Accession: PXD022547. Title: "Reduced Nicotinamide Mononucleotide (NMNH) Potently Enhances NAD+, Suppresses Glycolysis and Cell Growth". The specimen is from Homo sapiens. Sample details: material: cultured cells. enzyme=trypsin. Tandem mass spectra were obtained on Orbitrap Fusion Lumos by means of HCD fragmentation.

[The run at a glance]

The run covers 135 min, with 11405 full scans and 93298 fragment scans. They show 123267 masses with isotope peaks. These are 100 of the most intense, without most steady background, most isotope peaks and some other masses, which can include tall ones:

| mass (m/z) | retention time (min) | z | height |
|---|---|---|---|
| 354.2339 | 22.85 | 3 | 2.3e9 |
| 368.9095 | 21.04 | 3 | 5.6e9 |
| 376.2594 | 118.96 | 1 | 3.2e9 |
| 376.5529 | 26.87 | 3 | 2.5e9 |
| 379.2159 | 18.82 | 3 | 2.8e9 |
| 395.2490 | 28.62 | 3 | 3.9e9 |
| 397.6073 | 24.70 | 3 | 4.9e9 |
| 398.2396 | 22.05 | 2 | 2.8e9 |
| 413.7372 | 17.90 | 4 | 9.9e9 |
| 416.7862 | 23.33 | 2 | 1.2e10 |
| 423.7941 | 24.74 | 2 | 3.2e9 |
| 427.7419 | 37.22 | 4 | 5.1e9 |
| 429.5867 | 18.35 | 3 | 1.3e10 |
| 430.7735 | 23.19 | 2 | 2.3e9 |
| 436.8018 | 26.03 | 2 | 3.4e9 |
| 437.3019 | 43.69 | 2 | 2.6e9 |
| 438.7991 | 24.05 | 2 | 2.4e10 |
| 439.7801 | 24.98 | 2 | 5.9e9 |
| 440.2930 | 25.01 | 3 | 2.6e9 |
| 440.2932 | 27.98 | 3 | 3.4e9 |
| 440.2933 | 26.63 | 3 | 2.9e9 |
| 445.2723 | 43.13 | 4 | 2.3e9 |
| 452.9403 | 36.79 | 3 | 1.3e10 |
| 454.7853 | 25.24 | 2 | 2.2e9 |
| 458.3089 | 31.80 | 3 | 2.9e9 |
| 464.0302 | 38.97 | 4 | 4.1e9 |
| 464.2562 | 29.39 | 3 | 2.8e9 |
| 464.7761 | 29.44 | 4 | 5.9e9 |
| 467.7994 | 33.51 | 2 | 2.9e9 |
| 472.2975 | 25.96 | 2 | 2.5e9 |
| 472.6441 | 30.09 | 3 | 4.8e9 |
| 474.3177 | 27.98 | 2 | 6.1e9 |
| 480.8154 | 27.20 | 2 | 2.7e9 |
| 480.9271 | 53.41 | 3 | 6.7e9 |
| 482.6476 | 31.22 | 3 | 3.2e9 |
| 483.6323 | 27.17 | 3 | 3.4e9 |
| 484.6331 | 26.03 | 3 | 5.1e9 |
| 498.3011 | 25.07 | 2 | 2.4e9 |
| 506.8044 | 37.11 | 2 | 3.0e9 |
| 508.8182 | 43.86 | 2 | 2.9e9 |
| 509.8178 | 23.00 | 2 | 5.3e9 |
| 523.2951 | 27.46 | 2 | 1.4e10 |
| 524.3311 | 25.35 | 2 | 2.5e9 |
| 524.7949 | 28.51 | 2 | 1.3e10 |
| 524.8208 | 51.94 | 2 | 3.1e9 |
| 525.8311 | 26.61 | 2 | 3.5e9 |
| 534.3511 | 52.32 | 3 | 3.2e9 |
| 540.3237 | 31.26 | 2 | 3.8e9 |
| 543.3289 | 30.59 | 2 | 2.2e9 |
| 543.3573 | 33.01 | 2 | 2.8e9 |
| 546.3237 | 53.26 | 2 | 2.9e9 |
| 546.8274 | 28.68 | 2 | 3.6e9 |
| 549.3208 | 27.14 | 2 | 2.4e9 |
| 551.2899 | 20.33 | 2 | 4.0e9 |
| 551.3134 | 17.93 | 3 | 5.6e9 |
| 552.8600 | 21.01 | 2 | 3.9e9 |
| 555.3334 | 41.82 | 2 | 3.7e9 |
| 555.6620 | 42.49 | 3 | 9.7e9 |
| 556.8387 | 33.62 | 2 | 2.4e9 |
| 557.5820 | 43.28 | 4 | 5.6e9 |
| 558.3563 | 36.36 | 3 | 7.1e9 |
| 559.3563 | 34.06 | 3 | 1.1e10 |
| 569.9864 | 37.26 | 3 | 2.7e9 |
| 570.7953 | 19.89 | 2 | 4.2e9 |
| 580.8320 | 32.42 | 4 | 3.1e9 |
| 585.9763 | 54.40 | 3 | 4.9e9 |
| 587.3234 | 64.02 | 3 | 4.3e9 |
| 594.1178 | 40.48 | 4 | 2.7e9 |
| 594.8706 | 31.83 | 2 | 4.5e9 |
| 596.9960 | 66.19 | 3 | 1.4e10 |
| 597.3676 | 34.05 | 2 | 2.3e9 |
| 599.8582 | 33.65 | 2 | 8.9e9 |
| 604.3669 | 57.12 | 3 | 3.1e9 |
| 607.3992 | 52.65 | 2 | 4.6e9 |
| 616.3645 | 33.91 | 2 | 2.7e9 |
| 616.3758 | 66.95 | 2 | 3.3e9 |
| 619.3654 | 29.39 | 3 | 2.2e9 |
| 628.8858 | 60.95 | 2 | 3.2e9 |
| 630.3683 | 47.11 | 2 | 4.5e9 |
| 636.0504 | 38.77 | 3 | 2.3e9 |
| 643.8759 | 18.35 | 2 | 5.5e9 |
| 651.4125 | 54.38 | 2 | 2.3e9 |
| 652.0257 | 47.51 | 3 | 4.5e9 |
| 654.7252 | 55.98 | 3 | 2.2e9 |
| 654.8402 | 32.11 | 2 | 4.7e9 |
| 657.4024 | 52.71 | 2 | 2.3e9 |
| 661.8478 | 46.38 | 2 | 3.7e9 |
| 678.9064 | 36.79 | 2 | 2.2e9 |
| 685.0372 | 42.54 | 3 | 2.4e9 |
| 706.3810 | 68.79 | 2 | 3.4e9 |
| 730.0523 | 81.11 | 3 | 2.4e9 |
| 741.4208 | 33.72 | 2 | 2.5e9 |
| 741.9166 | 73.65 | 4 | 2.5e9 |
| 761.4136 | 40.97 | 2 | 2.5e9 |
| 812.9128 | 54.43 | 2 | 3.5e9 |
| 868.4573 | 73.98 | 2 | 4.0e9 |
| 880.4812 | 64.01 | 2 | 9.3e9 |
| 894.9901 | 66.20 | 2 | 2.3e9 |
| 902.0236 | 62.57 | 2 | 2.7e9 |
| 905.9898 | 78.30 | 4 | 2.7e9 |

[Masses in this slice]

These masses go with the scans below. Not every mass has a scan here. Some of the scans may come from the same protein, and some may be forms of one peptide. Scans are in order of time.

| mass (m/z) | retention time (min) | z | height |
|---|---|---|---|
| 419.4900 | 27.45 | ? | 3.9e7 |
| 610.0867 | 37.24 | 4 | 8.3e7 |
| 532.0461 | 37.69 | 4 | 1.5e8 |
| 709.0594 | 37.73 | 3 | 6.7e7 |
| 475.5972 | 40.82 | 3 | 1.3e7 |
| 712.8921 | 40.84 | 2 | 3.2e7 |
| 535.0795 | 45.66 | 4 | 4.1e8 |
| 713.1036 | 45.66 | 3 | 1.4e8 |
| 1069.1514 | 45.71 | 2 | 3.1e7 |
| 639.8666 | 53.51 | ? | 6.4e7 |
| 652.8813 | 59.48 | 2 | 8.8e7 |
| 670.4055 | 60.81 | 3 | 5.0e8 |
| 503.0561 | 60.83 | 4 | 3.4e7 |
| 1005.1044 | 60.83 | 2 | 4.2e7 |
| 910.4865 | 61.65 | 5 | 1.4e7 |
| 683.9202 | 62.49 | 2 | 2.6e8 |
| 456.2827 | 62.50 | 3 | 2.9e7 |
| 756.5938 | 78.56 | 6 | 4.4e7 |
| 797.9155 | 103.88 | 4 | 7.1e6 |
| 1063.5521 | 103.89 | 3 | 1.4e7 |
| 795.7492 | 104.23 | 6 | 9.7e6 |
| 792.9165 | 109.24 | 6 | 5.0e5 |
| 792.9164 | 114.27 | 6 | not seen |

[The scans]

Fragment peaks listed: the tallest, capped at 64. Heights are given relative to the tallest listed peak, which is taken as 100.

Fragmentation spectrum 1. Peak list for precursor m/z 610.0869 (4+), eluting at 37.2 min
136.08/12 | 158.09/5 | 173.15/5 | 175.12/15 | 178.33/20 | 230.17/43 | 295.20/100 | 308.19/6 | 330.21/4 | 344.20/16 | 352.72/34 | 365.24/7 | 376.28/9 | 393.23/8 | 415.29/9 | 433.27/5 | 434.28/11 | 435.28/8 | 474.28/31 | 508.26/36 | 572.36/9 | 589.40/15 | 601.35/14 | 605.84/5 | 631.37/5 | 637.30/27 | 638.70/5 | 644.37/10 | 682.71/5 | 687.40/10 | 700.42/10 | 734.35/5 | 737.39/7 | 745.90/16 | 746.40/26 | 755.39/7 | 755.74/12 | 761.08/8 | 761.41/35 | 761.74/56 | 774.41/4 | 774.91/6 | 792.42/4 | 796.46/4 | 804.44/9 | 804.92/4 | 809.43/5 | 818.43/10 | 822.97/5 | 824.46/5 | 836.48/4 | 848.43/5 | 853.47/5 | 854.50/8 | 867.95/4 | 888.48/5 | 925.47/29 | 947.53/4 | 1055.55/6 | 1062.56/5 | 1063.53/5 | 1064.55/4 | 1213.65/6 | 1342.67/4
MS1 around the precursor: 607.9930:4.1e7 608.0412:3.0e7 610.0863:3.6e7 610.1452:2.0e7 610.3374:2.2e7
Identified fragments:
* 175.12 = y_1 +R
* 589.40 = y_3 +GK[TMT6plex]
* 295.20 = y_3++
* 352.72 = y_4++ +N[Deamidated]
* 947.53 = y_7 +GSV
* 474.28 = y_7++
* 1062.56 = y_8 +D
* 393.23 = b_1 +[TMT6plex]-Y
* 508.26 = b_2 +D
* 637.30 = b_3 +E
* 734.35 = b_4 +P
* 631.37 = b_7++ +LGK[TMT6plex]
* 745.90 = b_9++ +ND
* 774.41 = b_10++ +G
* 158.09 = y_1-NH3
* 572.36 = y_3-NH3
* 687.40 = y_4-NH3
* 344.20 = y_4-NH3++
* 737.39 = b_9-NH3++
* 365.24 = a_1
* 605.84 = precursor-NH3++++
* 415.29 = int(GK[TMT6plex])
* 136.08 = imm(Y)
* 230.17 = cleaved tag
* 746.40 = b_9++ M+1
* 774.91 = b_10++ M+1
Interpretation: [TMT6plex]-YDEPLGK[TMT6plex]NDGSVN[Deamidated]GK[TMT6plex]R
Probability: 99%
Source protein: Tubulin-folding cofactor B (TBCB, Q99426)

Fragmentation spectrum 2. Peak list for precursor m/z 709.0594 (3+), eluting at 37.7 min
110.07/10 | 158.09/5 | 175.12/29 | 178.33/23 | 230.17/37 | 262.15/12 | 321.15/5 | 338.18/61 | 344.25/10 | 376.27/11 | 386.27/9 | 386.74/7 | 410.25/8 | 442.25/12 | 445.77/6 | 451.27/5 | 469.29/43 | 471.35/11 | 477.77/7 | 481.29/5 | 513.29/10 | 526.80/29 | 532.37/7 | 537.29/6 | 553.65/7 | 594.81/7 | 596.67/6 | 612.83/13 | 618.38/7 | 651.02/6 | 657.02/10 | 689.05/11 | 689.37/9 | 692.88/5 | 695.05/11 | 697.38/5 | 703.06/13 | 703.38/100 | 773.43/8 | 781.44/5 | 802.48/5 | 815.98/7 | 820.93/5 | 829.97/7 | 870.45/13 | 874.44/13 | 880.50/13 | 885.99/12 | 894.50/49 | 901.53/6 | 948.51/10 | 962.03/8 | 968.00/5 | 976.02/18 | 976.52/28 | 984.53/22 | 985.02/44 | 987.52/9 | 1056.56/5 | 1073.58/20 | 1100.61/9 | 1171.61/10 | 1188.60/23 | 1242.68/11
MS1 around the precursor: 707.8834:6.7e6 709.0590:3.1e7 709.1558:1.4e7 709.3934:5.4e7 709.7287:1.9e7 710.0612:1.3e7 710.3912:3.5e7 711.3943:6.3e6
Identified fragments:
* 175.12 = y_1 +R
* 338.18 = y_2 +Y
* 469.29 = y_5++ +K[TMT6plex]IE
* 526.80 = y_6++ +D
* 612.83 = y_8++ +GD
* 820.93 = y_12++
* 870.45 = y_13++ +V
* 386.27 = b_1 +[TMT6plex]-R
* 901.53 = b_6
* 451.27 = b_6++
* 1073.58 = b_8 +GD
* 537.29 = b_8++
* 1188.60 = b_9 +D
* 594.81 = b_9++
* 773.43 = b_10++ +K[TMT6plex]
* 829.97 = b_11++ +I
* 894.50 = b_12++ +E
* 976.02 = b_13++ +Y
* 158.09 = y_1-NH3
* 321.15 = y_2-NH3
* 1056.56 = b_8-NH3
* 885.99 = b_12-NH3++
* 703.06 = precursor-H2O+++
* 703.38 = precursor-NH3+++
* 471.35 = int(K[TMT6plex]I)
* 230.17 = cleaved tag
* 976.52 = b_13++ M+1
Interpretation: [TMT6plex]-RVSISEGDDK[TMT6plex]IEYR
Probability: 99%
Source protein: rRNA 2'-O-methyltransferase fibrillarin (FBL, P22087)

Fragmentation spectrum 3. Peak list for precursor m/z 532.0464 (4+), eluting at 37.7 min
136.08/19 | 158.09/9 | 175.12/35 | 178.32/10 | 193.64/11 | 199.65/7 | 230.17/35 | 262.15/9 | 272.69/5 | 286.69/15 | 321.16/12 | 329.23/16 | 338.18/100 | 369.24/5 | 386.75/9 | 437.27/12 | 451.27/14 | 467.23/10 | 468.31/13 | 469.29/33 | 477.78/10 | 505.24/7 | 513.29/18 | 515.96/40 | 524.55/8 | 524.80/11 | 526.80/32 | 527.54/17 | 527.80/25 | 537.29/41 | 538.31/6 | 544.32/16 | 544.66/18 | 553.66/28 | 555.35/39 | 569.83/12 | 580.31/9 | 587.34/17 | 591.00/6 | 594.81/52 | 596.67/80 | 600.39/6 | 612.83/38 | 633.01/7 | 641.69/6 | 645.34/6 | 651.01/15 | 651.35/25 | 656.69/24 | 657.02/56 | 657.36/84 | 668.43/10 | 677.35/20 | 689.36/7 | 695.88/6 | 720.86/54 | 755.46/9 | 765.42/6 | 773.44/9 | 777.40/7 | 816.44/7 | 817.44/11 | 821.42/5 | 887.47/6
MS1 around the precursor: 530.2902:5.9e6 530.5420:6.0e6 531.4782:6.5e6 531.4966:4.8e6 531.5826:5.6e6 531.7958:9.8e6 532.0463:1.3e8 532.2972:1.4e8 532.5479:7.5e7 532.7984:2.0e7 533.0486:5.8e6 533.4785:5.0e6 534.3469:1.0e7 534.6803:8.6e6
The same neutral mass as scan 2, in a different charge state and at about the same time. Shared peaks include that scan's b_8++, b_9++, b_10++, y_1, y_2, y_5++, y_6++ and y_8++.
Identified fragments:
* 175.12 = y_1 +R
* 338.18 = y_2 +Y
* 467.23 = y_3 +E
* 580.31 = y_4 +I
* 469.29 = y_5++ +K[TMT6plex]
* 526.80 = y_6++ +D
* 612.83 = y_8++ +GD
* 677.35 = y_9++ +E
* 720.86 = y_10++ +S
* 777.40 = y_11++ +I
* 193.64 = b_1++ +[TMT6plex]-R
* 286.69 = b_3++ +VS
* 386.75 = b_5++ +IS
* 451.27 = b_6++ +E
* 537.29 = b_8++ +GD
* 594.81 = b_9++ +D
* 773.44 = b_10++ +K[TMT6plex]
* 515.96 = b_10+++
* 553.66 = b_11+++ +I
* 596.67 = b_12+++ +E
* 158.09 = y_1-NH3
* 321.16 = y_2-NH3
* 468.31 = b_2-NH3
* 555.35 = b_3-NH3
* 668.43 = b_4-NH3
* 755.46 = b_5-NH3
* 527.54 = precursor-H2O++++
* 527.80 = precursor-NH3++++
* 600.39 = int(K[TMT6plex]IE)
* 645.34 = int(GDDK[TMT6plex])
* 136.08 = imm(Y)
* 230.17 = cleaved tag
Interpretation: [TMT6plex]-RVSISEGDDK[TMT6plex]IEYR
Probability: 99%
Source protein: rRNA 2'-O-methyltransferase fibrillarin (FBL, P22087)

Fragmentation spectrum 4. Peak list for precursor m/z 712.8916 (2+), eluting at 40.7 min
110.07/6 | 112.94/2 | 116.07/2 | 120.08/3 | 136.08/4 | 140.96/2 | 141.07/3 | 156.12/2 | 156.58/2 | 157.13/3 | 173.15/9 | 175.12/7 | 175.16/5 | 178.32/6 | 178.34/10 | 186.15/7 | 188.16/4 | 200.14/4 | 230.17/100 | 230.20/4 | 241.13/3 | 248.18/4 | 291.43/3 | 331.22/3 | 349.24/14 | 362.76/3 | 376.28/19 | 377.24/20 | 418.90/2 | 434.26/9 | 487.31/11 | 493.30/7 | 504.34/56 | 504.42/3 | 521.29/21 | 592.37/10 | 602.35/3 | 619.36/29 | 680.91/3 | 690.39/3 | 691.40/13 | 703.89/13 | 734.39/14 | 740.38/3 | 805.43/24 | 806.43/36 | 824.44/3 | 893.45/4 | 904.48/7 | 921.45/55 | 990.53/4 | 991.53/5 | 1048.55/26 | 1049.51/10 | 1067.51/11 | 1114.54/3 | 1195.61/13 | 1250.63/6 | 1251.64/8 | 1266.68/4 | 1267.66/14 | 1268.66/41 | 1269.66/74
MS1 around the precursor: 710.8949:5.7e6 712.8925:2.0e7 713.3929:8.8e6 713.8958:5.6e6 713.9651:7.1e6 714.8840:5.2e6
Identified fragments:
* 376.28 = y_1 +K[TMT6plex]
* 504.34 = y_2 +Q
* 619.36 = y_3 +D
* 734.39 = y_4 +D
* 805.43 = y_5 +A
* 991.53 = y_7 +SV
* 1048.55 = y_8 +G
* 377.24 = b_1 +[TMT6plex]-F
* 434.26 = b_2 +G
* 521.29 = b_3 +S
* 691.40 = b_5 +VA
* 806.43 = b_6 +D
* 921.45 = b_7 +D
* 1049.51 = b_8 +Q
* 487.31 = y_2-NH3
* 602.35 = b_4-H2O
* 349.24 = a_1
* 493.30 = a_3
* 703.89 = precursor-H2O++
* 120.08 = imm(F)
* 230.17 = cleaved tag
Interpretation: [TMT6plex]-FGSVADDQK[TMT6plex]
Probability: 99%
Source protein: Histone-binding protein RBBP7 (RBBP7, Q16576) (or a close relative)

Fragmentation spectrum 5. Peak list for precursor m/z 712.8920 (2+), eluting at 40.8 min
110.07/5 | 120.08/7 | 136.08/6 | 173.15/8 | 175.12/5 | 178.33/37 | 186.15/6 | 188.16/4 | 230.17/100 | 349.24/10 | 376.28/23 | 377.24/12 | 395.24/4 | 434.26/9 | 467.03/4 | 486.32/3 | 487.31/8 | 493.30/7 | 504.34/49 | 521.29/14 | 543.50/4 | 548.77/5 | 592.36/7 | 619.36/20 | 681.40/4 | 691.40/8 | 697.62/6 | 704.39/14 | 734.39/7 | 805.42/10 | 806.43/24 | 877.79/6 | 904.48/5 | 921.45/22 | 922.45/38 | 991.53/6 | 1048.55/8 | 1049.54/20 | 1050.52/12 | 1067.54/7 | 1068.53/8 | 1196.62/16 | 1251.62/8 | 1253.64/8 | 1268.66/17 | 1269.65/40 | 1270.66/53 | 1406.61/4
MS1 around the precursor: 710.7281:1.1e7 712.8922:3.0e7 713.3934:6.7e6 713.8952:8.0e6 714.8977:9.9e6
The same precursor as scan 4 and at about the same time. The peaks in common include scan 4's b_7, y_1, y_2, y_3, y_4, y_5, y_7 and y_8.
Identified fragments:
* 376.28 = y_1 +K[TMT6plex]
* 504.34 = y_2 +Q
* 619.36 = y_3 +D
* 734.39 = y_4 +D
* 805.42 = y_5 +A
* 991.53 = y_7 +SV
* 1048.55 = y_8 +G
* 377.24 = b_1 +[TMT6plex]-F
* 434.26 = b_2 +G
* 521.29 = b_3 +S
* 691.40 = b_5 +VA
* 806.43 = b_6 +D
* 921.45 = b_7 +D
* 486.32 = y_2-H2O
* 487.31 = y_2-NH3
* 349.24 = a_1
* 493.30 = a_3
* 120.08 = imm(F)
* 230.17 = cleaved tag
Interpretation: [TMT6plex]-FGSVADDQK[TMT6plex]
Probability: 99%
Source protein: Histone-binding protein RBBP7 (RBBP7, Q16576) (or a close relative)

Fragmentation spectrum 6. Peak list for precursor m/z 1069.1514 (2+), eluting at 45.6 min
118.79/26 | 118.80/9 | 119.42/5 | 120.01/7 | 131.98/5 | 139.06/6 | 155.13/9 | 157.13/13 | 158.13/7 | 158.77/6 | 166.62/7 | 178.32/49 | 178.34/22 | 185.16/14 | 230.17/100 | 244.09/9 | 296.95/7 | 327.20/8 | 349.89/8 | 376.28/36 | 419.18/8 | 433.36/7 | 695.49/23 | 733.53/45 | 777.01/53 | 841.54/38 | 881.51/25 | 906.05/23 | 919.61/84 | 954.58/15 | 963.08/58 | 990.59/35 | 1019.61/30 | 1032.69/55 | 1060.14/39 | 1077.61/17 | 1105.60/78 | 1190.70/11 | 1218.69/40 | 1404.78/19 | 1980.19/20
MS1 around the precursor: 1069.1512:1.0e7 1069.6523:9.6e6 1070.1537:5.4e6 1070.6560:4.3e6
Identified fragments:
* 376.28 = y_1 +K[TMT6plex]
* 733.53 = y_2 +K[TMT6plex]
* 919.61 = y_3 +W
* 1032.69 = y_4 +I
* 695.49 = y_5++ +K[TMT6plex]
* 777.01 = y_6++ +Y
* 841.54 = y_7++ +E
* 906.05 = y_8++ +E
* 963.08 = y_9++ +N
* 1019.61 = y_10++ +I
* 327.20 = b_3 +VIN
* 1105.60 = b_7
* 1218.69 = b_8 +I
* 1404.78 = b_9 +W
* 881.51 = b_10++ +K[TMT6plex]
* 185.16 = a_2
* 1077.61 = a_7
* 1190.70 = a_8
* 1060.14 = precursor-H2O++
* 244.09 = int(NE)
* 230.17 = cleaved tag
Interpretation: VINEEYK[TMT6plex]IWK[TMT6plex]K[TMT6plex]
Probability: 99%
Source protein: Histone-binding protein RBBP7 (RBBP7, Q16576) (or a close relative)

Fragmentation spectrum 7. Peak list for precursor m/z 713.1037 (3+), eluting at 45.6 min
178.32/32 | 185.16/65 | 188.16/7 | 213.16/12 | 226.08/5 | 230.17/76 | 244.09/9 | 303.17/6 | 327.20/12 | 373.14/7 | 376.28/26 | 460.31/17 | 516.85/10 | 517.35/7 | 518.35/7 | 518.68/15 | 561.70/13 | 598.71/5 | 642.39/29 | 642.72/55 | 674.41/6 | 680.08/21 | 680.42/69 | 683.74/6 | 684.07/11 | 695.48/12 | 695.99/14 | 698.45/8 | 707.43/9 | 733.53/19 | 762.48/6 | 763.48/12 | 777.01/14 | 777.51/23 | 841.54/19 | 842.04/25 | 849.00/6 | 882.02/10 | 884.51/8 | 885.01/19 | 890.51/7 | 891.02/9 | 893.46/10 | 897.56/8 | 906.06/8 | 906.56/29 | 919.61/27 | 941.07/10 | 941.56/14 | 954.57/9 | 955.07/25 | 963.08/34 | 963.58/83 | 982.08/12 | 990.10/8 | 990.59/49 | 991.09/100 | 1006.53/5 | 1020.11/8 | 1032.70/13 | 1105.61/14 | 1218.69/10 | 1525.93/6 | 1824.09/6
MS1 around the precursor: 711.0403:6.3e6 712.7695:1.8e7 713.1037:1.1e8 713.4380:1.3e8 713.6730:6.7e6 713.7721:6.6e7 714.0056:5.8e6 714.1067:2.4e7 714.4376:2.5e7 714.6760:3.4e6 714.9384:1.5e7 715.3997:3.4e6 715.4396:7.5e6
Same neutral mass as scan 6, in a different charge state and at about the same time. Recurring here: scan 6's y_2, y_3, y_4, y_5++, y_6++, y_7++, y_8++ and y_9++.
Identified fragments:
* 376.28 = y_1 +K[TMT6plex]
* 733.53 = y_2 +K[TMT6plex]
* 919.61 = y_3 +W
* 460.31 = y_3++
* 1032.70 = y_4 +I
* 516.85 = y_4++
* 695.48 = y_5++ +K[TMT6plex]
* 777.01 = y_6++ +Y
* 841.54 = y_7++ +E
* 906.06 = y_8++ +E
* 963.08 = y_9++ +N
* 642.39 = y_9+++
* 680.08 = y_10+++ +I
* 213.16 = b_2 +VI
* 327.20 = b_3 +N
* 1105.61 = b_7
* 1218.69 = b_8 +I
* 954.57 = y_9-NH3++
* 185.16 = a_2
* 707.43 = precursor-NH3+++
* 373.14 = int(NEE)
* 230.17 = cleaved tag
* 642.72 = y_9+++ M+1
* 695.99 = y_5++ M+1
* 777.51 = y_6++ M+1
* 842.04 = y_7++ M+1
Interpretation: VINEEYK[TMT6plex]IWK[TMT6plex]K[TMT6plex]
Probability: 99%
Source protein: Histone-binding protein RBBP7 (RBBP7, Q16576) (or a close relative)

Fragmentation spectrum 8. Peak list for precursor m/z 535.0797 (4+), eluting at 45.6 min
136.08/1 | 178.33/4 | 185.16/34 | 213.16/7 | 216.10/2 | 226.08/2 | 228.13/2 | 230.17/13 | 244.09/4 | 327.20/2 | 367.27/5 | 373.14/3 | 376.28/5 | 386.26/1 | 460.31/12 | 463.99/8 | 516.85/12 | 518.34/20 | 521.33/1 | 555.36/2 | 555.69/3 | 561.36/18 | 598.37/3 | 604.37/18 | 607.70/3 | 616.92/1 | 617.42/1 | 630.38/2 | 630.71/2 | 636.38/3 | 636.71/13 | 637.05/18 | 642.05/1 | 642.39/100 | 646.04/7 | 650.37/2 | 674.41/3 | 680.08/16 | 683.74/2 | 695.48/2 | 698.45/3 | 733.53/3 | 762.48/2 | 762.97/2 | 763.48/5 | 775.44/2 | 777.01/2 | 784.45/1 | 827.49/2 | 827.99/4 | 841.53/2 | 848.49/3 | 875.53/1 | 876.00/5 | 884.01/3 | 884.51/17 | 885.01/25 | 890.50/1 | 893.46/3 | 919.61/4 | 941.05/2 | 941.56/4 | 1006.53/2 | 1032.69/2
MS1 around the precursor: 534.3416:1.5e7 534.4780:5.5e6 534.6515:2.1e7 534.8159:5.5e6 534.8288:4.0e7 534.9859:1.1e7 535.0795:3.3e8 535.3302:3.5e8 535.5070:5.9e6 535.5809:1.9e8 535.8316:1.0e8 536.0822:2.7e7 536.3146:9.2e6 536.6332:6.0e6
Same neutral mass as scan 7, at another charge and at about the same time. Recurring here: that scan's y_3++, y_4, y_4++, y_5++, y_6++, y_7++, y_9+++ and y_10+++.
Identified fragments:
* 376.28 = y_1 +K[TMT6plex]
* 733.53 = y_2 +K[TMT6plex]
* 367.27 = y_2++
* 919.61 = y_3 +W
* 460.31 = y_3++
* 1032.69 = y_4 +I
* 516.85 = y_4++
* 695.48 = y_5++ +K[TMT6plex]
* 463.99 = y_5+++
* 777.01 = y_6++ +Y
* 518.34 = y_6+++
* 841.53 = y_7++ +E
* 561.36 = y_7+++
* 604.37 = y_8+++ +E
* 642.39 = y_9+++ +N
* 680.08 = y_10+++ +I
* 213.16 = b_2 +VI
* 327.20 = b_3 +N
* 185.16 = a_2
* 216.10 = int(NE-CO)
* 226.08 = int(NE-H2O)
* 228.13 = int(IN)
* 244.09 = int(NE)
* 373.14 = int(NEE)
* 521.33 = int(YK[TMT6plex])
* 650.37 = int(EYK[TMT6plex])
* 136.08 = imm(Y)
* 230.17 = cleaved tag
Interpretation: VINEEYK[TMT6plex]IWK[TMT6plex]K[TMT6plex]
Probability: 99%
Source protein: Histone-binding protein RBBP7 (RBBP7, Q16576) (or a close relative)

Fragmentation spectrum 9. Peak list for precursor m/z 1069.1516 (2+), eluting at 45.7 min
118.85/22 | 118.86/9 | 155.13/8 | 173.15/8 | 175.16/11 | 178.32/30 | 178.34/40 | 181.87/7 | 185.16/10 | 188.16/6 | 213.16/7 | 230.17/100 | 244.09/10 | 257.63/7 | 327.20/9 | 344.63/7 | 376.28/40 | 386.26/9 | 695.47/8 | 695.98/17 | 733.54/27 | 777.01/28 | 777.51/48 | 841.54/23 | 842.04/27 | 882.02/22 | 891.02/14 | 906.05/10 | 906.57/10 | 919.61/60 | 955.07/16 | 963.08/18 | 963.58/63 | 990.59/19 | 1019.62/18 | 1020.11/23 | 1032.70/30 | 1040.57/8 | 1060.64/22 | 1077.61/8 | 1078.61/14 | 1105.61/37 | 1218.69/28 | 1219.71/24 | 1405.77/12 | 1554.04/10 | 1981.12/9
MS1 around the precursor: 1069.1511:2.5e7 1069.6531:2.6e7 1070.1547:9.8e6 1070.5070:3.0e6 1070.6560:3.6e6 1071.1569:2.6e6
The same precursor as scan 6 and at about the same time. Shared peaks include scan 6's y_3, y_4, y_5++, y_6++, y_7++, y_8++, y_9++ and y_10++.
Identified fragments:
* 376.28 = y_1 +K[TMT6plex]
* 733.54 = y_2 +K[TMT6plex]
* 919.61 = y_3 +W
* 1032.70 = y_4 +I
* 695.47 = y_5++ +K[TMT6plex]
* 777.01 = y_6++ +Y
* 841.54 = y_7++ +E
* 906.05 = y_8++ +E
* 963.08 = y_9++ +N
* 1019.62 = y_10++ +I
* 213.16 = b_2 +VI
* 327.20 = b_3 +N
* 1105.61 = b_7
* 1218.69 = b_8 +I
* 185.16 = a_2
* 1077.61 = a_7
* 1060.64 = precursor-NH3++
* 230.17 = cleaved tag
* 777.51 = y_6++ M+1
* 842.04 = y_7++ M+1
Interpretation: VINEEYK[TMT6plex]IWK[TMT6plex]K[TMT6plex]
Probability: 99%
Source protein: Histone-binding protein RBBP7 (RBBP7, Q16576) (or a close relative)

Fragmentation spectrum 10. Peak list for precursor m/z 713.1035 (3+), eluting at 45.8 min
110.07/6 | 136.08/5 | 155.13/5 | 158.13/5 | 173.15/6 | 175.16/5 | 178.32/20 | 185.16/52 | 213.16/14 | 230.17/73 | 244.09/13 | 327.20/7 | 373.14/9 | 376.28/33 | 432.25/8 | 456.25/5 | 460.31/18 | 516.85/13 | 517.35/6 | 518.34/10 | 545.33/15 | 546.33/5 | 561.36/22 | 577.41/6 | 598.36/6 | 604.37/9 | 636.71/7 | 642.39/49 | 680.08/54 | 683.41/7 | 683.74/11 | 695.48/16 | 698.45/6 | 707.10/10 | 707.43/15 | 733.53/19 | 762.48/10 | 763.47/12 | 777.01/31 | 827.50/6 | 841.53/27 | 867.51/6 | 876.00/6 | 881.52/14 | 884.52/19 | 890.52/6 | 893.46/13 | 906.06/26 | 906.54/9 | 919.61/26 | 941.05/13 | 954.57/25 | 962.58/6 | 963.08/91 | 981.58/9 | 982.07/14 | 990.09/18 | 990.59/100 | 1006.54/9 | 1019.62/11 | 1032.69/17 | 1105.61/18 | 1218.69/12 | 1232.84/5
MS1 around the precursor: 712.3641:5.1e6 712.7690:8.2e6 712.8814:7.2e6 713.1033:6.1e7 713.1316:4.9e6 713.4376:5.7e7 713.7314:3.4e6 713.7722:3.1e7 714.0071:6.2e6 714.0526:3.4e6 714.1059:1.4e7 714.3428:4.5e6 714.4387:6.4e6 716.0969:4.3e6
Same neutral mass as scan 9, at another charge and at about the same time. The peaks in common include that scan's y_3, y_4, y_5++, y_6++, y_7++, y_8++, y_9++ and y_10++.
Identified fragments:
* 376.28 = y_1 +K[TMT6plex]
* 733.53 = y_2 +K[TMT6plex]
* 919.61 = y_3 +W
* 460.31 = y_3++
* 1032.69 = y_4 +I
* 516.85 = y_4++
* 695.48 = y_5++ +K[TMT6plex]
* 777.01 = y_6++ +Y
* 841.53 = y_7++ +E
* 906.06 = y_8++ +E
* 604.37 = y_8+++
* 963.08 = y_9++ +N
* 642.39 = y_9+++
* 1019.62 = y_10++ +I
* 680.08 = y_10+++
* 213.16 = b_2 +VI
* 327.20 = b_3 +N
* 456.25 = b_4 +E
* 1105.61 = b_7 +EYK[TMT6plex]
* 1218.69 = b_8 +I
* 881.52 = b_10++ +WK[TMT6plex]
* 954.57 = y_9-NH3++
* 185.16 = a_2
* 707.10 = precursor-H2O+++
* 707.43 = precursor-NH3+++
* 244.09 = int(NE)
* 373.14 = int(NEE)
* 136.08 = imm(Y)
* 230.17 = cleaved tag
Interpretation: VINEEYK[TMT6plex]IWK[TMT6plex]K[TMT6plex]
Probability: 99%
Source protein: Histone-binding protein RBBP7 (RBBP7, Q16576) (or a close relative)

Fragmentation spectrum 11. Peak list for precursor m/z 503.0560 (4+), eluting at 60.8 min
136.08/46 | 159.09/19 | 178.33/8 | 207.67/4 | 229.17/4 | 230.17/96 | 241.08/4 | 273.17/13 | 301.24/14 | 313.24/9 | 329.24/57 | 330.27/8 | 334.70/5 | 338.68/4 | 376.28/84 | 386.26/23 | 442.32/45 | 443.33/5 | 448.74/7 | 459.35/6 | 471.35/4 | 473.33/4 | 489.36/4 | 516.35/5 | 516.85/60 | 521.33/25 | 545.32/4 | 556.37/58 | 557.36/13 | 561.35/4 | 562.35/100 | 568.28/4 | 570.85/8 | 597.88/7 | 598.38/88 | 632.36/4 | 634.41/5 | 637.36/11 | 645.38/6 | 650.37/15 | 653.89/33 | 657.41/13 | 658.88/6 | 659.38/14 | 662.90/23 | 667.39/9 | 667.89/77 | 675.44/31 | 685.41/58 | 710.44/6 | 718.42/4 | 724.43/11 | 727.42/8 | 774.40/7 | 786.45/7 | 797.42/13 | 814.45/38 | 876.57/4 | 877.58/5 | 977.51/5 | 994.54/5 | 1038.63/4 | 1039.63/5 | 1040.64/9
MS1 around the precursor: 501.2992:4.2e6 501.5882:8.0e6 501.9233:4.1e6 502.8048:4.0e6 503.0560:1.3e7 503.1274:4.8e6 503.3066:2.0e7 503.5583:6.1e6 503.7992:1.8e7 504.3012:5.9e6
Identified fragments:
* 376.28 = y_1 +K[TMT6plex]
* 562.35 = y_2 +W
* 675.44 = y_3 +I
* 516.85 = y_4++ +K[TMT6plex]
* 598.38 = y_5++ +Y
* 662.90 = y_6++ +E
* 727.42 = y_7++ +E
* 329.24 = b_1 +[TMT6plex]-V
* 442.32 = b_2 +I
* 556.37 = b_3 +N
* 685.41 = b_4 +E
* 814.45 = b_5 +E
* 977.51 = b_6 +Y
* 667.89 = b_7++ +K[TMT6plex]
* 724.43 = b_8++ +I
* 545.32 = y_2-NH3
* 273.17 = y_2-NH3++
* 653.89 = y_6-H2O++
* 718.42 = y_7-H2O++
* 667.39 = b_4-H2O
* 797.42 = b_5-NH3
* 658.88 = b_7-H2O++
* 659.38 = b_7-NH3++
* 301.24 = a_1
* 657.41 = a_4
* 786.45 = a_5
* 471.35 = int(K[TMT6plex]I)
* 521.33 = int(YK[TMT6plex])
* 632.36 = int(EYK[TMT6plex]-H2O)
* 634.41 = int(YK[TMT6plex]I)
* 650.37 = int(EYK[TMT6plex])
* 136.08 = imm(Y)
* 159.09 = imm(W)
* 230.17 = cleaved tag
Interpretation: [TMT6plex]-VINEEYK[TMT6plex]IWK[TMT6plex]
Probability: 99%
Source protein: Histone-binding protein RBBP7 (RBBP7, Q16576) (or a close relative)

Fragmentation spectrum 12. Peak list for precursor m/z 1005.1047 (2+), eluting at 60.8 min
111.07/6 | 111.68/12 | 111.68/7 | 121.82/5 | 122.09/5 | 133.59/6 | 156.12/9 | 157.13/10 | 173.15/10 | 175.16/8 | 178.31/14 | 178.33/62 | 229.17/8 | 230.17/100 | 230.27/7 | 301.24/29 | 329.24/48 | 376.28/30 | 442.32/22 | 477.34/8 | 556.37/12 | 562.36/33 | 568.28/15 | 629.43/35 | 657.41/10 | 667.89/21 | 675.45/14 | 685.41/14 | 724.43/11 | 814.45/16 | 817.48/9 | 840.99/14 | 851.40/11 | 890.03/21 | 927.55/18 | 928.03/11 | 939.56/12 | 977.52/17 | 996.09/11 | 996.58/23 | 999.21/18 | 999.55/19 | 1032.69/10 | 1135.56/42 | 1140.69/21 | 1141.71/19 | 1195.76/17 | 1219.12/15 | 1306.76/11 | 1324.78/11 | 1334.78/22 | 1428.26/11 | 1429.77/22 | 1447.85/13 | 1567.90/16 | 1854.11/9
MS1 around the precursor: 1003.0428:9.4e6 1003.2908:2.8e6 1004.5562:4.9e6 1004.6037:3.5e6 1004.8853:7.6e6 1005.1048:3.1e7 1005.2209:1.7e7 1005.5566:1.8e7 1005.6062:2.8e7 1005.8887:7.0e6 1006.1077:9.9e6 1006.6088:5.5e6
The same neutral mass as scan 11, in a different charge state and at about the same time. Recurring here: that scan's b_4, b_5, b_6, b_7++, b_8++, y_1, y_2 and y_3.
Identified fragments:
* 376.28 = y_1 +K[TMT6plex]
* 562.36 = y_2 +W
* 675.45 = y_3 +I
* 1032.69 = y_4 +K[TMT6plex]
* 1195.76 = y_5 +Y
* 1567.90 = y_8 +NEE
* 840.99 = y_9++ +I
* 329.24 = b_1 +[TMT6plex]-V
* 442.32 = b_2 +I
* 556.37 = b_3 +N
* 685.41 = b_4 +E
* 814.45 = b_5 +E
* 977.52 = b_6 +Y
* 1334.78 = b_7 +K[TMT6plex]
* 667.89 = b_7++
* 1447.85 = b_8 +I
* 724.43 = b_8++
* 817.48 = b_9++ +W
* 301.24 = a_1
* 657.41 = a_4
* 996.09 = precursor-H2O++
* 996.58 = precursor-NH3++
* 230.17 = cleaved tag
Interpretation: [TMT6plex]-VINEEYK[TMT6plex]IWK[TMT6plex]
Probability: 99%
Source protein: Histone-binding protein RBBP7 (RBBP7, Q16576) (or a close relative)

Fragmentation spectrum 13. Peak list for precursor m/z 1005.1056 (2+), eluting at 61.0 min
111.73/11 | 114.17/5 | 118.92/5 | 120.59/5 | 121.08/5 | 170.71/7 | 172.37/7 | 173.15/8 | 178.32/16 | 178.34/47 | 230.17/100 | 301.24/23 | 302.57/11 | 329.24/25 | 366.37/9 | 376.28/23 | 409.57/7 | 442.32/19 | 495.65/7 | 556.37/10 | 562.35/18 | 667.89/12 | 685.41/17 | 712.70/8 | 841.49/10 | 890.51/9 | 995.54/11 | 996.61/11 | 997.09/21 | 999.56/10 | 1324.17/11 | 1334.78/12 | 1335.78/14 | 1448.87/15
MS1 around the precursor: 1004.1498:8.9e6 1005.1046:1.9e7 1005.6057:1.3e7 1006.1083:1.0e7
The same neutral mass as scan 11, at another charge and at about the same time. Recurring here: that scan's b_1, b_2, b_3, b_4, b_7++, y_1 and y_2.
Identified fragments:
* 376.28 = y_1 +K[TMT6plex]
* 562.35 = y_2 +W
* 329.24 = b_1 +[TMT6plex]-V
* 442.32 = b_2 +I
* 556.37 = b_3 +N
* 685.41 = b_4 +E
* 1334.78 = b_7 +EYK[TMT6plex]
* 667.89 = b_7++
* 301.24 = a_1
* 996.61 = precursor-NH3++
* 230.17 = cleaved tag
* 1335.78 = b_7 M+1
Interpretation: [TMT6plex]-VINEEYK[TMT6plex]IWK[TMT6plex]
Probability: 99%
Source protein: Histone-binding protein RBBP7 (RBBP7, Q16576) (or a close relative)

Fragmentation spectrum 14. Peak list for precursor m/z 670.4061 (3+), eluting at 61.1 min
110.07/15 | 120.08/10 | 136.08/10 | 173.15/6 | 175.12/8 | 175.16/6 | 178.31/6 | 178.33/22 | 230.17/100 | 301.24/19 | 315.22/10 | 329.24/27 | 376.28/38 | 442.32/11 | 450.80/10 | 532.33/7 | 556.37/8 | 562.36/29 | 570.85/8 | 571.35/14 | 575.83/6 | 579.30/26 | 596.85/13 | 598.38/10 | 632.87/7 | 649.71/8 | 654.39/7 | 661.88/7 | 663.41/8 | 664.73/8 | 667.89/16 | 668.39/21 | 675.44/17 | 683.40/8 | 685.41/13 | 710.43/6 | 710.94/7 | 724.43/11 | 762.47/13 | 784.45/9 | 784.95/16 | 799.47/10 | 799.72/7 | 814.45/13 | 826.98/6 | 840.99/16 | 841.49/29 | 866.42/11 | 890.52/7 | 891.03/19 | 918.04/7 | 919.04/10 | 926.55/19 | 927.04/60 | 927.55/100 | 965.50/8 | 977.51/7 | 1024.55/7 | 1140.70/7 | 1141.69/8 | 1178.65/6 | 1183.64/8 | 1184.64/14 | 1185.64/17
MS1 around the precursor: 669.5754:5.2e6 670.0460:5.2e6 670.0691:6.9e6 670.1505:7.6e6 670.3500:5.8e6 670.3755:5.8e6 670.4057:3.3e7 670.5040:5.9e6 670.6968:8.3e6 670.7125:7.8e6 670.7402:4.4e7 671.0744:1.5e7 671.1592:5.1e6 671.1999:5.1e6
The same neutral mass as scan 13, at another charge and at about the same time. The peaks in common include that scan's b_1, b_2, b_3, b_4, b_7++, y_1 and y_2.
Identified fragments:
* 376.28 = y_1 +K[TMT6plex]
* 562.36 = y_2 +W
* 675.44 = y_3 +I
* 598.38 = y_5++ +YK[TMT6plex]
* 784.45 = y_8++ +NEE
* 840.99 = y_9++ +I
* 329.24 = b_1 +[TMT6plex]-V
* 442.32 = b_2 +I
* 556.37 = b_3 +N
* 685.41 = b_4 +E
* 814.45 = b_5 +E
* 977.51 = b_6 +Y
* 667.89 = b_7++ +K[TMT6plex]
* 724.43 = b_8++ +I
* 654.39 = y_6-NH3++
* 301.24 = a_1
* 664.73 = precursor-NH3+++
* 136.08 = imm(Y)
* 230.17 = cleaved tag
* 668.39 = b_7++ M+1
* 784.95 = y_8++ M+1
* 841.49 = y_9++ M+1
Interpretation: [TMT6plex]-VINEEYK[TMT6plex]IWK[TMT6plex]
Probability: 99%
Source protein: Histone-binding protein RBBP7 (RBBP7, Q16576) (or a close relative)

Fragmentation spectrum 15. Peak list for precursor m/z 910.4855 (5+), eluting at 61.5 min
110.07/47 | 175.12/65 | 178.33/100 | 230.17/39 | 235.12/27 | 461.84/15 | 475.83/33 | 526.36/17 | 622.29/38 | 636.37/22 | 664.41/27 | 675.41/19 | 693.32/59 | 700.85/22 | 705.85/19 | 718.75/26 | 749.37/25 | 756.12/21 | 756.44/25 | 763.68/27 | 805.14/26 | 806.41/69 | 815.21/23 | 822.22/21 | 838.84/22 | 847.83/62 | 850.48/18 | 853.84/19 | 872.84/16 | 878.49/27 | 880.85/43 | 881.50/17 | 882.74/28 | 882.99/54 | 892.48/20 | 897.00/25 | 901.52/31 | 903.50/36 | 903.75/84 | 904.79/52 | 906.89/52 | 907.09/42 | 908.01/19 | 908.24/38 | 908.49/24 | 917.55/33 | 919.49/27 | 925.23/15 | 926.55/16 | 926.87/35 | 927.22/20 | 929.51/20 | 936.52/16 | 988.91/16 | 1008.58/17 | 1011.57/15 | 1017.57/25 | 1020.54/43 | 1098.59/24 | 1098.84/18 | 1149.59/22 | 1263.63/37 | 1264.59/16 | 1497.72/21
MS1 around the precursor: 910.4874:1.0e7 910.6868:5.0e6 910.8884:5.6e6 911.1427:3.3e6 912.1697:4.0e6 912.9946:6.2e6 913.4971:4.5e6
Identified fragments:
* 175.12 = y_1 +R
* 622.29 = y_6
* 693.32 = y_7 +A
* 806.41 = y_8 +L
* 919.49 = y_9 +I
* 1020.54 = y_10 +T
* 1149.59 = y_11 +E
* 1263.63 = y_12 +N
* 700.85 = y_13++ +H
* 1497.72 = y_14 +P
* 749.37 = y_14++
* 475.83 = b_4++
* 526.36 = b_5++ +T
* 664.41 = b_7++ +FE
* 675.41 = b_11+++
* 756.12 = b_13+++ +EI
* 805.14 = b_14+++ +F
* 847.83 = b_15+++ +Q
* 880.85 = b_16+++ +V
* 926.55 = b_17+++ +H
* 1017.57 = b_19+++ +WS
* 906.89 = precursor-NH3^5
* 235.12 = int(PH)
* 110.07 = imm(H)
* 230.17 = cleaved tag
* 907.09 = precursor-NH3^5 M+1
* 926.87 = b_17+++ M+1
Interpretation: [TMT6plex]-LK[TMT6plex]LHTFESHK[TMT6plex]DEIFQVHWSPHNETILASSGTDR with an M+1 precursor
Probability: 98%
Source protein: Histone-binding protein RBBP7 (RBBP7, Q16576)

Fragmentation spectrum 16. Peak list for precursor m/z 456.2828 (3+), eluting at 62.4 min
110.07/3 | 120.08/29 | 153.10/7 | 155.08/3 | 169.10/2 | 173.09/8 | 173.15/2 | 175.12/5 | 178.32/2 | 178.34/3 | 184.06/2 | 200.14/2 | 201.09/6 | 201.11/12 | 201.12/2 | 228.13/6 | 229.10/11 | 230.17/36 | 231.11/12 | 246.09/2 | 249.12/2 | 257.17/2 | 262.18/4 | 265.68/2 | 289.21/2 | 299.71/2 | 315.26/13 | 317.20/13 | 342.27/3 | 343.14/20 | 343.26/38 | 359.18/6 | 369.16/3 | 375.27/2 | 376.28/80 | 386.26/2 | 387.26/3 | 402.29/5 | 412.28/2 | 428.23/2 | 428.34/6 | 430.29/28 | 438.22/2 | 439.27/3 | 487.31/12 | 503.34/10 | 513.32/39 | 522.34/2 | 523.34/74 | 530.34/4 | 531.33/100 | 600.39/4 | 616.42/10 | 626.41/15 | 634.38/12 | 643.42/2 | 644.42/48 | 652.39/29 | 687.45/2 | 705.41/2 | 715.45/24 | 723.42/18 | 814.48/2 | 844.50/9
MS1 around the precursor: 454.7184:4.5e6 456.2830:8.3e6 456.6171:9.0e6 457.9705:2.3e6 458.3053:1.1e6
Identified fragments:
* 376.28 = y_1 +K[TMT6plex]
* 523.34 = y_2 +F
* 262.18 = y_2++
* 652.39 = y_3 +E
* 723.42 = y_4 +A
* 317.20 = b_1 +[TMT6plex]-S
* 430.29 = b_2 +L
* 531.33 = b_3 +T
* 644.42 = b_4 +I
* 715.45 = b_5 +A
* 844.50 = b_6 +E
* 634.38 = y_3-H2O
* 705.41 = y_4-H2O
* 412.28 = b_2-H2O
* 513.32 = b_3-H2O
* 626.41 = b_4-H2O
* 289.21 = a_1
* 402.29 = a_2
* 503.34 = a_3
* 616.42 = a_4
* 173.09 = int(AE-CO)
* 201.09 = int(AE)
* 120.08 = imm(F)
* 230.17 = cleaved tag
Interpretation: [TMT6plex]-SLTIAEFK[TMT6plex]
Probability: 99%
Source protein: Tubulin-folding cofactor B (TBCB, Q99426)

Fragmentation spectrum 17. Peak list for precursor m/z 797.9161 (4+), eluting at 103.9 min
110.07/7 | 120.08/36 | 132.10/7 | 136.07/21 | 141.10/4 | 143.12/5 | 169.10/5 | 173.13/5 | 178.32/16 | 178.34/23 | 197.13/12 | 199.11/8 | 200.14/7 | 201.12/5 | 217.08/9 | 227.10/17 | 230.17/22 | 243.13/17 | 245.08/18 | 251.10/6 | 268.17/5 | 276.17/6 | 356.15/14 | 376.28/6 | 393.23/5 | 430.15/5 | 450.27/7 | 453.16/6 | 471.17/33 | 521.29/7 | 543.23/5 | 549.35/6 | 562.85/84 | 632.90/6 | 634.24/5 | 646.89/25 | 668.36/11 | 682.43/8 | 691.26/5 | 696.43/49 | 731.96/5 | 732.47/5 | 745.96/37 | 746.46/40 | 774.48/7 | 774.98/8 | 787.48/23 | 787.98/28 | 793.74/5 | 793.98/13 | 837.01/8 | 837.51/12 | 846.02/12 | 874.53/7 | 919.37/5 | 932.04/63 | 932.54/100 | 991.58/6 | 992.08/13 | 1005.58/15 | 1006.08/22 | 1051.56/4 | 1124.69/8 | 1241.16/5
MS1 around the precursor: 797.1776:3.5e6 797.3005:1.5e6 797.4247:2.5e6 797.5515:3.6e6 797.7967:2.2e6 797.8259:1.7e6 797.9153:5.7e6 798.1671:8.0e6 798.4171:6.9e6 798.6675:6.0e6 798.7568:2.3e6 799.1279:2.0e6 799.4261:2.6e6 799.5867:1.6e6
Identified fragments:
* 132.10 = y_1 +I
* 393.23 = b_1 +[TMT6plex]-Y
* 521.29 = b_3 +GA
* 668.36 = b_4 +F
* 1124.69 = b_6 +VK[TMT6plex]
* 562.85 = b_6++
* 646.89 = b_8++ +PA
* 696.43 = b_9++ +V
* 745.96 = b_10++ +V
* 846.02 = b_12++ +TV
* 874.53 = b_13++ +G
* 932.04 = b_14++ +D
* 1005.58 = b_15++ +F
* 243.13 = y_2-H2O
* 787.48 = b_11-H2O++
* 837.51 = b_12-NH3++
* 141.10 = int(PA-CO)
* 169.10 = int(PA)
* 173.13 = int(VT-CO)
* 199.11 = int(PE-CO)
* 201.12 = int(VT)
* 217.08 = int(ED-CO)
* 227.10 = int(PE)
* 245.08 = int(ED)
* 268.17 = int(PAV)
* 356.15 = int(PEE)
* 471.17 = int(PEED)
* 634.24 = int(PEEDY)
* 691.26 = int(PEEDYG)
* 120.08 = imm(F)
* 136.07 = imm(Y)
* 230.17 = cleaved tag
* 746.46 = b_10++ M+1
* 787.98 = b_11-H2O++ M+1
* 932.54 = b_14++ M+1
* 1006.08 = b_15++ M+1
Interpretation: [TMT6plex]-YGAFVK[TMT6plex]PAVVTVGDFPEEDYGLDEI
Probability: 99%
Source protein: Tubulin-folding cofactor B (TBCB, Q99426)

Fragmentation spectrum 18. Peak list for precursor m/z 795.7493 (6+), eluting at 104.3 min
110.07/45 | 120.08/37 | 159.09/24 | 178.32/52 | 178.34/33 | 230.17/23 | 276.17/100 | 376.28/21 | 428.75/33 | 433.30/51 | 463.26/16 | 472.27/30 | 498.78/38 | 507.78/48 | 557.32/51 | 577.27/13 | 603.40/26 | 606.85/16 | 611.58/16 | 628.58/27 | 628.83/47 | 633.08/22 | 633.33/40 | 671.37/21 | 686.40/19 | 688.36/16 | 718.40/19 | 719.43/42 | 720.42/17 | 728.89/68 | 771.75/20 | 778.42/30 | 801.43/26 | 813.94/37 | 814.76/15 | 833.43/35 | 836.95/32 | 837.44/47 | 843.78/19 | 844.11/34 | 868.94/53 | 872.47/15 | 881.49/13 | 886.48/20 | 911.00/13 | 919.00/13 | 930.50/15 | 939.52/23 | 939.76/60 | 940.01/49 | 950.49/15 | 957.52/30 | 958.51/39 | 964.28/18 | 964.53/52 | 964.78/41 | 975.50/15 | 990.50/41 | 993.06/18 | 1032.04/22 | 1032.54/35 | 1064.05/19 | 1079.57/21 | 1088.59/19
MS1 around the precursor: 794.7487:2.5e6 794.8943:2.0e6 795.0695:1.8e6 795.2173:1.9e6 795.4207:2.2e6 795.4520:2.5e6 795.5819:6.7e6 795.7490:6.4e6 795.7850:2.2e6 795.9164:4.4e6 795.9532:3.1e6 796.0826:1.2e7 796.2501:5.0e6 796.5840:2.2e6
Identified fragments:
* 276.17 = y_2 +TR
* 577.27 = y_4 +WD
* 950.49 = y_7 +LM[Oxidation]I
* 718.40 = y_9++ +QK[TMT6plex]
* 833.43 = y_11++ +DD
* 868.94 = y_12++ +A
* 990.50 = y_15++ +GSV
* 1064.05 = y_16++ +F
* 719.43 = b_5
* 428.75 = b_6++ +H
* 472.27 = b_7++ +S
* 507.78 = b_8++ +A
* 557.32 = b_9++ +V
* 606.85 = b_10++ +V
* 671.37 = b_11++ +E
* 728.89 = b_12++ +D
* 778.42 = b_13++ +V
* 813.94 = b_14++ +A
* 975.50 = b_16++ +WH
* 1032.04 = b_17++ +L
* 688.36 = b_17+++
* 1088.59 = b_18++ +L
* 771.75 = b_19+++ +H
* 814.76 = b_20+++ +E
* 843.78 = b_21+++ +S
* 930.50 = b_23+++ +LF
* 886.48 = y_7-CH4SO
* 686.40 = y_9-CH4SO++
* 801.43 = y_11-CH4SO++
* 836.95 = y_12-CH4SO++
* 958.51 = y_15-CH4SO++
* 463.26 = b_7-H2O++
* 498.78 = b_8-H2O++
* 1079.57 = b_18-H2O++
* 110.07 = imm(H)
* 120.08 = imm(F)
* 159.09 = imm(W)
* 230.17 = cleaved tag
* 844.11 = b_21+++ M+1
* 1032.54 = b_17++ M+1
Interpretation: [TMT6plex]-AIFTGHSAVVEDVAWHLLHESLFGSVADDQK[TMT6plex]LM[Oxidation]IWDTR with an M+1 precursor
Probability: 98%
Source protein: Histone-binding protein RBBP7 (RBBP7, Q16576)

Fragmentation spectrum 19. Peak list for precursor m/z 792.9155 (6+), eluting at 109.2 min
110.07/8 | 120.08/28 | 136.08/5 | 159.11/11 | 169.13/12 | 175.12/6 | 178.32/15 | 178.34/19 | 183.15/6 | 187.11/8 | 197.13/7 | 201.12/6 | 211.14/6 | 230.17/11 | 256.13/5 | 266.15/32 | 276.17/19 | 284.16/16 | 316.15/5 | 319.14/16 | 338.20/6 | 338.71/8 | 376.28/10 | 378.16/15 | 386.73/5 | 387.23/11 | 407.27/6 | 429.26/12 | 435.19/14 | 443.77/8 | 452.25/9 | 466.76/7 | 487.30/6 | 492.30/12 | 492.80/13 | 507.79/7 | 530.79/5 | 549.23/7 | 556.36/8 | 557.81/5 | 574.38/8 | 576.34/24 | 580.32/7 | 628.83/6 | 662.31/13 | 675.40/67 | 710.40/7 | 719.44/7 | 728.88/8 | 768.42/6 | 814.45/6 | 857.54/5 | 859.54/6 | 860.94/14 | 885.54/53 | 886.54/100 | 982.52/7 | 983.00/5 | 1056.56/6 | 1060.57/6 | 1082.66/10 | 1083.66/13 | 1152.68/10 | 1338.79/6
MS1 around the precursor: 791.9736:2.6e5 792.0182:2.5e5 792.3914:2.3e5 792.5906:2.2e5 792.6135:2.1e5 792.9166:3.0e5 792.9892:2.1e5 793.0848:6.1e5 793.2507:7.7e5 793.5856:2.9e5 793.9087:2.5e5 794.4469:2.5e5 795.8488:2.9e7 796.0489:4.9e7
Identified fragments:
* 175.12 = y_1 +R
* 276.17 = y_2 +T
* 710.40 = y_9++
* 860.94 = y_12++ +ADD
* 982.52 = y_15++ +GSV
* 719.44 = b_5
* 507.79 = b_8++ +HSA
* 728.88 = b_12++
* 110.07 = imm(H)
* 120.08 = imm(F)
* 230.17 = cleaved tag
Interpretation: [TMT6plex]-AIFTGHSAVVEDVAWHLLHESLFGSVADDQK[TMT6plex]LMIWDTR
Probability: 60%
Source protein: Histone-binding protein RBBP7 (RBBP7, Q16576), if the peptide is right

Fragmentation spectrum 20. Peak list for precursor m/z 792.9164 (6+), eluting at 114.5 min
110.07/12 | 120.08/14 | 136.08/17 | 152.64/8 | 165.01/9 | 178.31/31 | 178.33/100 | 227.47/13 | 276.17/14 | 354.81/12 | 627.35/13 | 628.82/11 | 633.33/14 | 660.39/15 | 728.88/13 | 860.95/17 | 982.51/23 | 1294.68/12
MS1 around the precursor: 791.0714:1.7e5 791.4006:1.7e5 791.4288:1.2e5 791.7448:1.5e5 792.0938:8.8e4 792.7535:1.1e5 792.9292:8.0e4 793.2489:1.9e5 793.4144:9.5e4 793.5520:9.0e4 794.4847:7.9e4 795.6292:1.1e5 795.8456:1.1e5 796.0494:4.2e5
Identified fragments:
* 276.17 = y_2 +TR
* 860.95 = y_12++
* 982.51 = y_15++ +GSV
* 728.88 = b_12++
* 110.07 = imm(H)
* 120.08 = imm(F)
Interpretation: [TMT6plex]-AIFTGHSAVVEDVAWHLLHESLFGSVADDQK[TMT6plex]LMIWDTR
Probability: 60%
Source protein: Histone-binding protein RBBP7 (RBBP7, Q16576), if the peptide is right

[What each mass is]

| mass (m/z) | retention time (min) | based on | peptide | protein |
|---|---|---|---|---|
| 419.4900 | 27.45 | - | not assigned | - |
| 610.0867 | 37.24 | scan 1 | [TMT6plex]-YDEPLGK[TMT6plex]NDGSVN[Deamidated]GK[TMT6plex]R | TBCB |
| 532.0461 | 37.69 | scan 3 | [TMT6plex]-RVSISEGDDK[TMT6plex]IEYR | FBL |
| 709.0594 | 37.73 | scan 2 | [TMT6plex]-RVSISEGDDK[TMT6plex]IEYR | FBL |
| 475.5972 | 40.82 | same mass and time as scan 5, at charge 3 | [TMT6plex]-FGSVADDQK[TMT6plex] | RBBP7 (or a close relative) |
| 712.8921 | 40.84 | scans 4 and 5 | [TMT6plex]-FGSVADDQK[TMT6plex] | RBBP7 (or a close relative) |
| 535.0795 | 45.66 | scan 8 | VINEEYK[TMT6plex]IWK[TMT6plex]K[TMT6plex] | RBBP7 (or a close relative) |
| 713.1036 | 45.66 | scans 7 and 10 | VINEEYK[TMT6plex]IWK[TMT6plex]K[TMT6plex] | RBBP7 (or a close relative) |
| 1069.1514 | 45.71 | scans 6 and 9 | VINEEYK[TMT6plex]IWK[TMT6plex]K[TMT6plex] | RBBP7 (or a close relative) |
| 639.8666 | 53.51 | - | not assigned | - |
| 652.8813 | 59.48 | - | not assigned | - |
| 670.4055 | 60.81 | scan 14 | [TMT6plex]-VINEEYK[TMT6plex]IWK[TMT6plex] | RBBP7 (or a close relative) |
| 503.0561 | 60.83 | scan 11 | [TMT6plex]-VINEEYK[TMT6plex]IWK[TMT6plex] | RBBP7 (or a close relative) |
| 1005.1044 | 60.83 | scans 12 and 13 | [TMT6plex]-VINEEYK[TMT6plex]IWK[TMT6plex] | RBBP7 (or a close relative) |
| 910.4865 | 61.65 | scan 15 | [TMT6plex]-LK[TMT6plex]LHTFESHK[TMT6plex]DEIFQVHWSPHNETILASSGTDR with an M+1 precursor | RBBP7 |
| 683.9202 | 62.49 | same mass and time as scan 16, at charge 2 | [TMT6plex]-SLTIAEFK[TMT6plex] | TBCB |
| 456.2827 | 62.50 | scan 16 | [TMT6plex]-SLTIAEFK[TMT6plex] | TBCB |
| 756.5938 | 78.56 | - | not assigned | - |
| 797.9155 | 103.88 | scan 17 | [TMT6plex]-YGAFVK[TMT6plex]PAVVTVGDFPEEDYGLDEI | TBCB |
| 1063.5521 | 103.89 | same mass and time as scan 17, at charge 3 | [TMT6plex]-YGAFVK[TMT6plex]PAVVTVGDFPEEDYGLDEI | TBCB |
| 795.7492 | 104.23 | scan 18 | [TMT6plex]-AIFTGHSAVVEDVAWHLLHESLFGSVADDQK[TMT6plex]LM[Oxidation]IWDTR with an M+1 precursor | RBBP7 |
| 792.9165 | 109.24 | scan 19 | [TMT6plex]-AIFTGHSAVVEDVAWHLLHESLFGSVADDQK[TMT6plex]LMIWDTR (uncertain) | RBBP7, if the peptide is right |
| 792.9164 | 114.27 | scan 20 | [TMT6plex]-AIFTGHSAVVEDVAWHLLHESLFGSVADDQK[TMT6plex]LMIWDTR (uncertain) | RBBP7, if the peptide is right |

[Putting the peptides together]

- Scans 1, 16 and 17: 3 peptides of Tubulin-folding cofactor B (TBCB, Q99426). These scans cover residues 31-38, 197-212 and 220-244 of its 244 residues.
- Scans 4, 5, 6, 7, 8, 9, 10, 11, 12, 13, 14, 15 and 18: 5 peptides of Histone-binding protein RBBP7 (RBBP7, Q16576). These scans cover residues 15-25, 220-257 and 307-339 of its 425 residues. 3 of the peptides could also come from a close relative. Scans 19 and 20 may belong here too.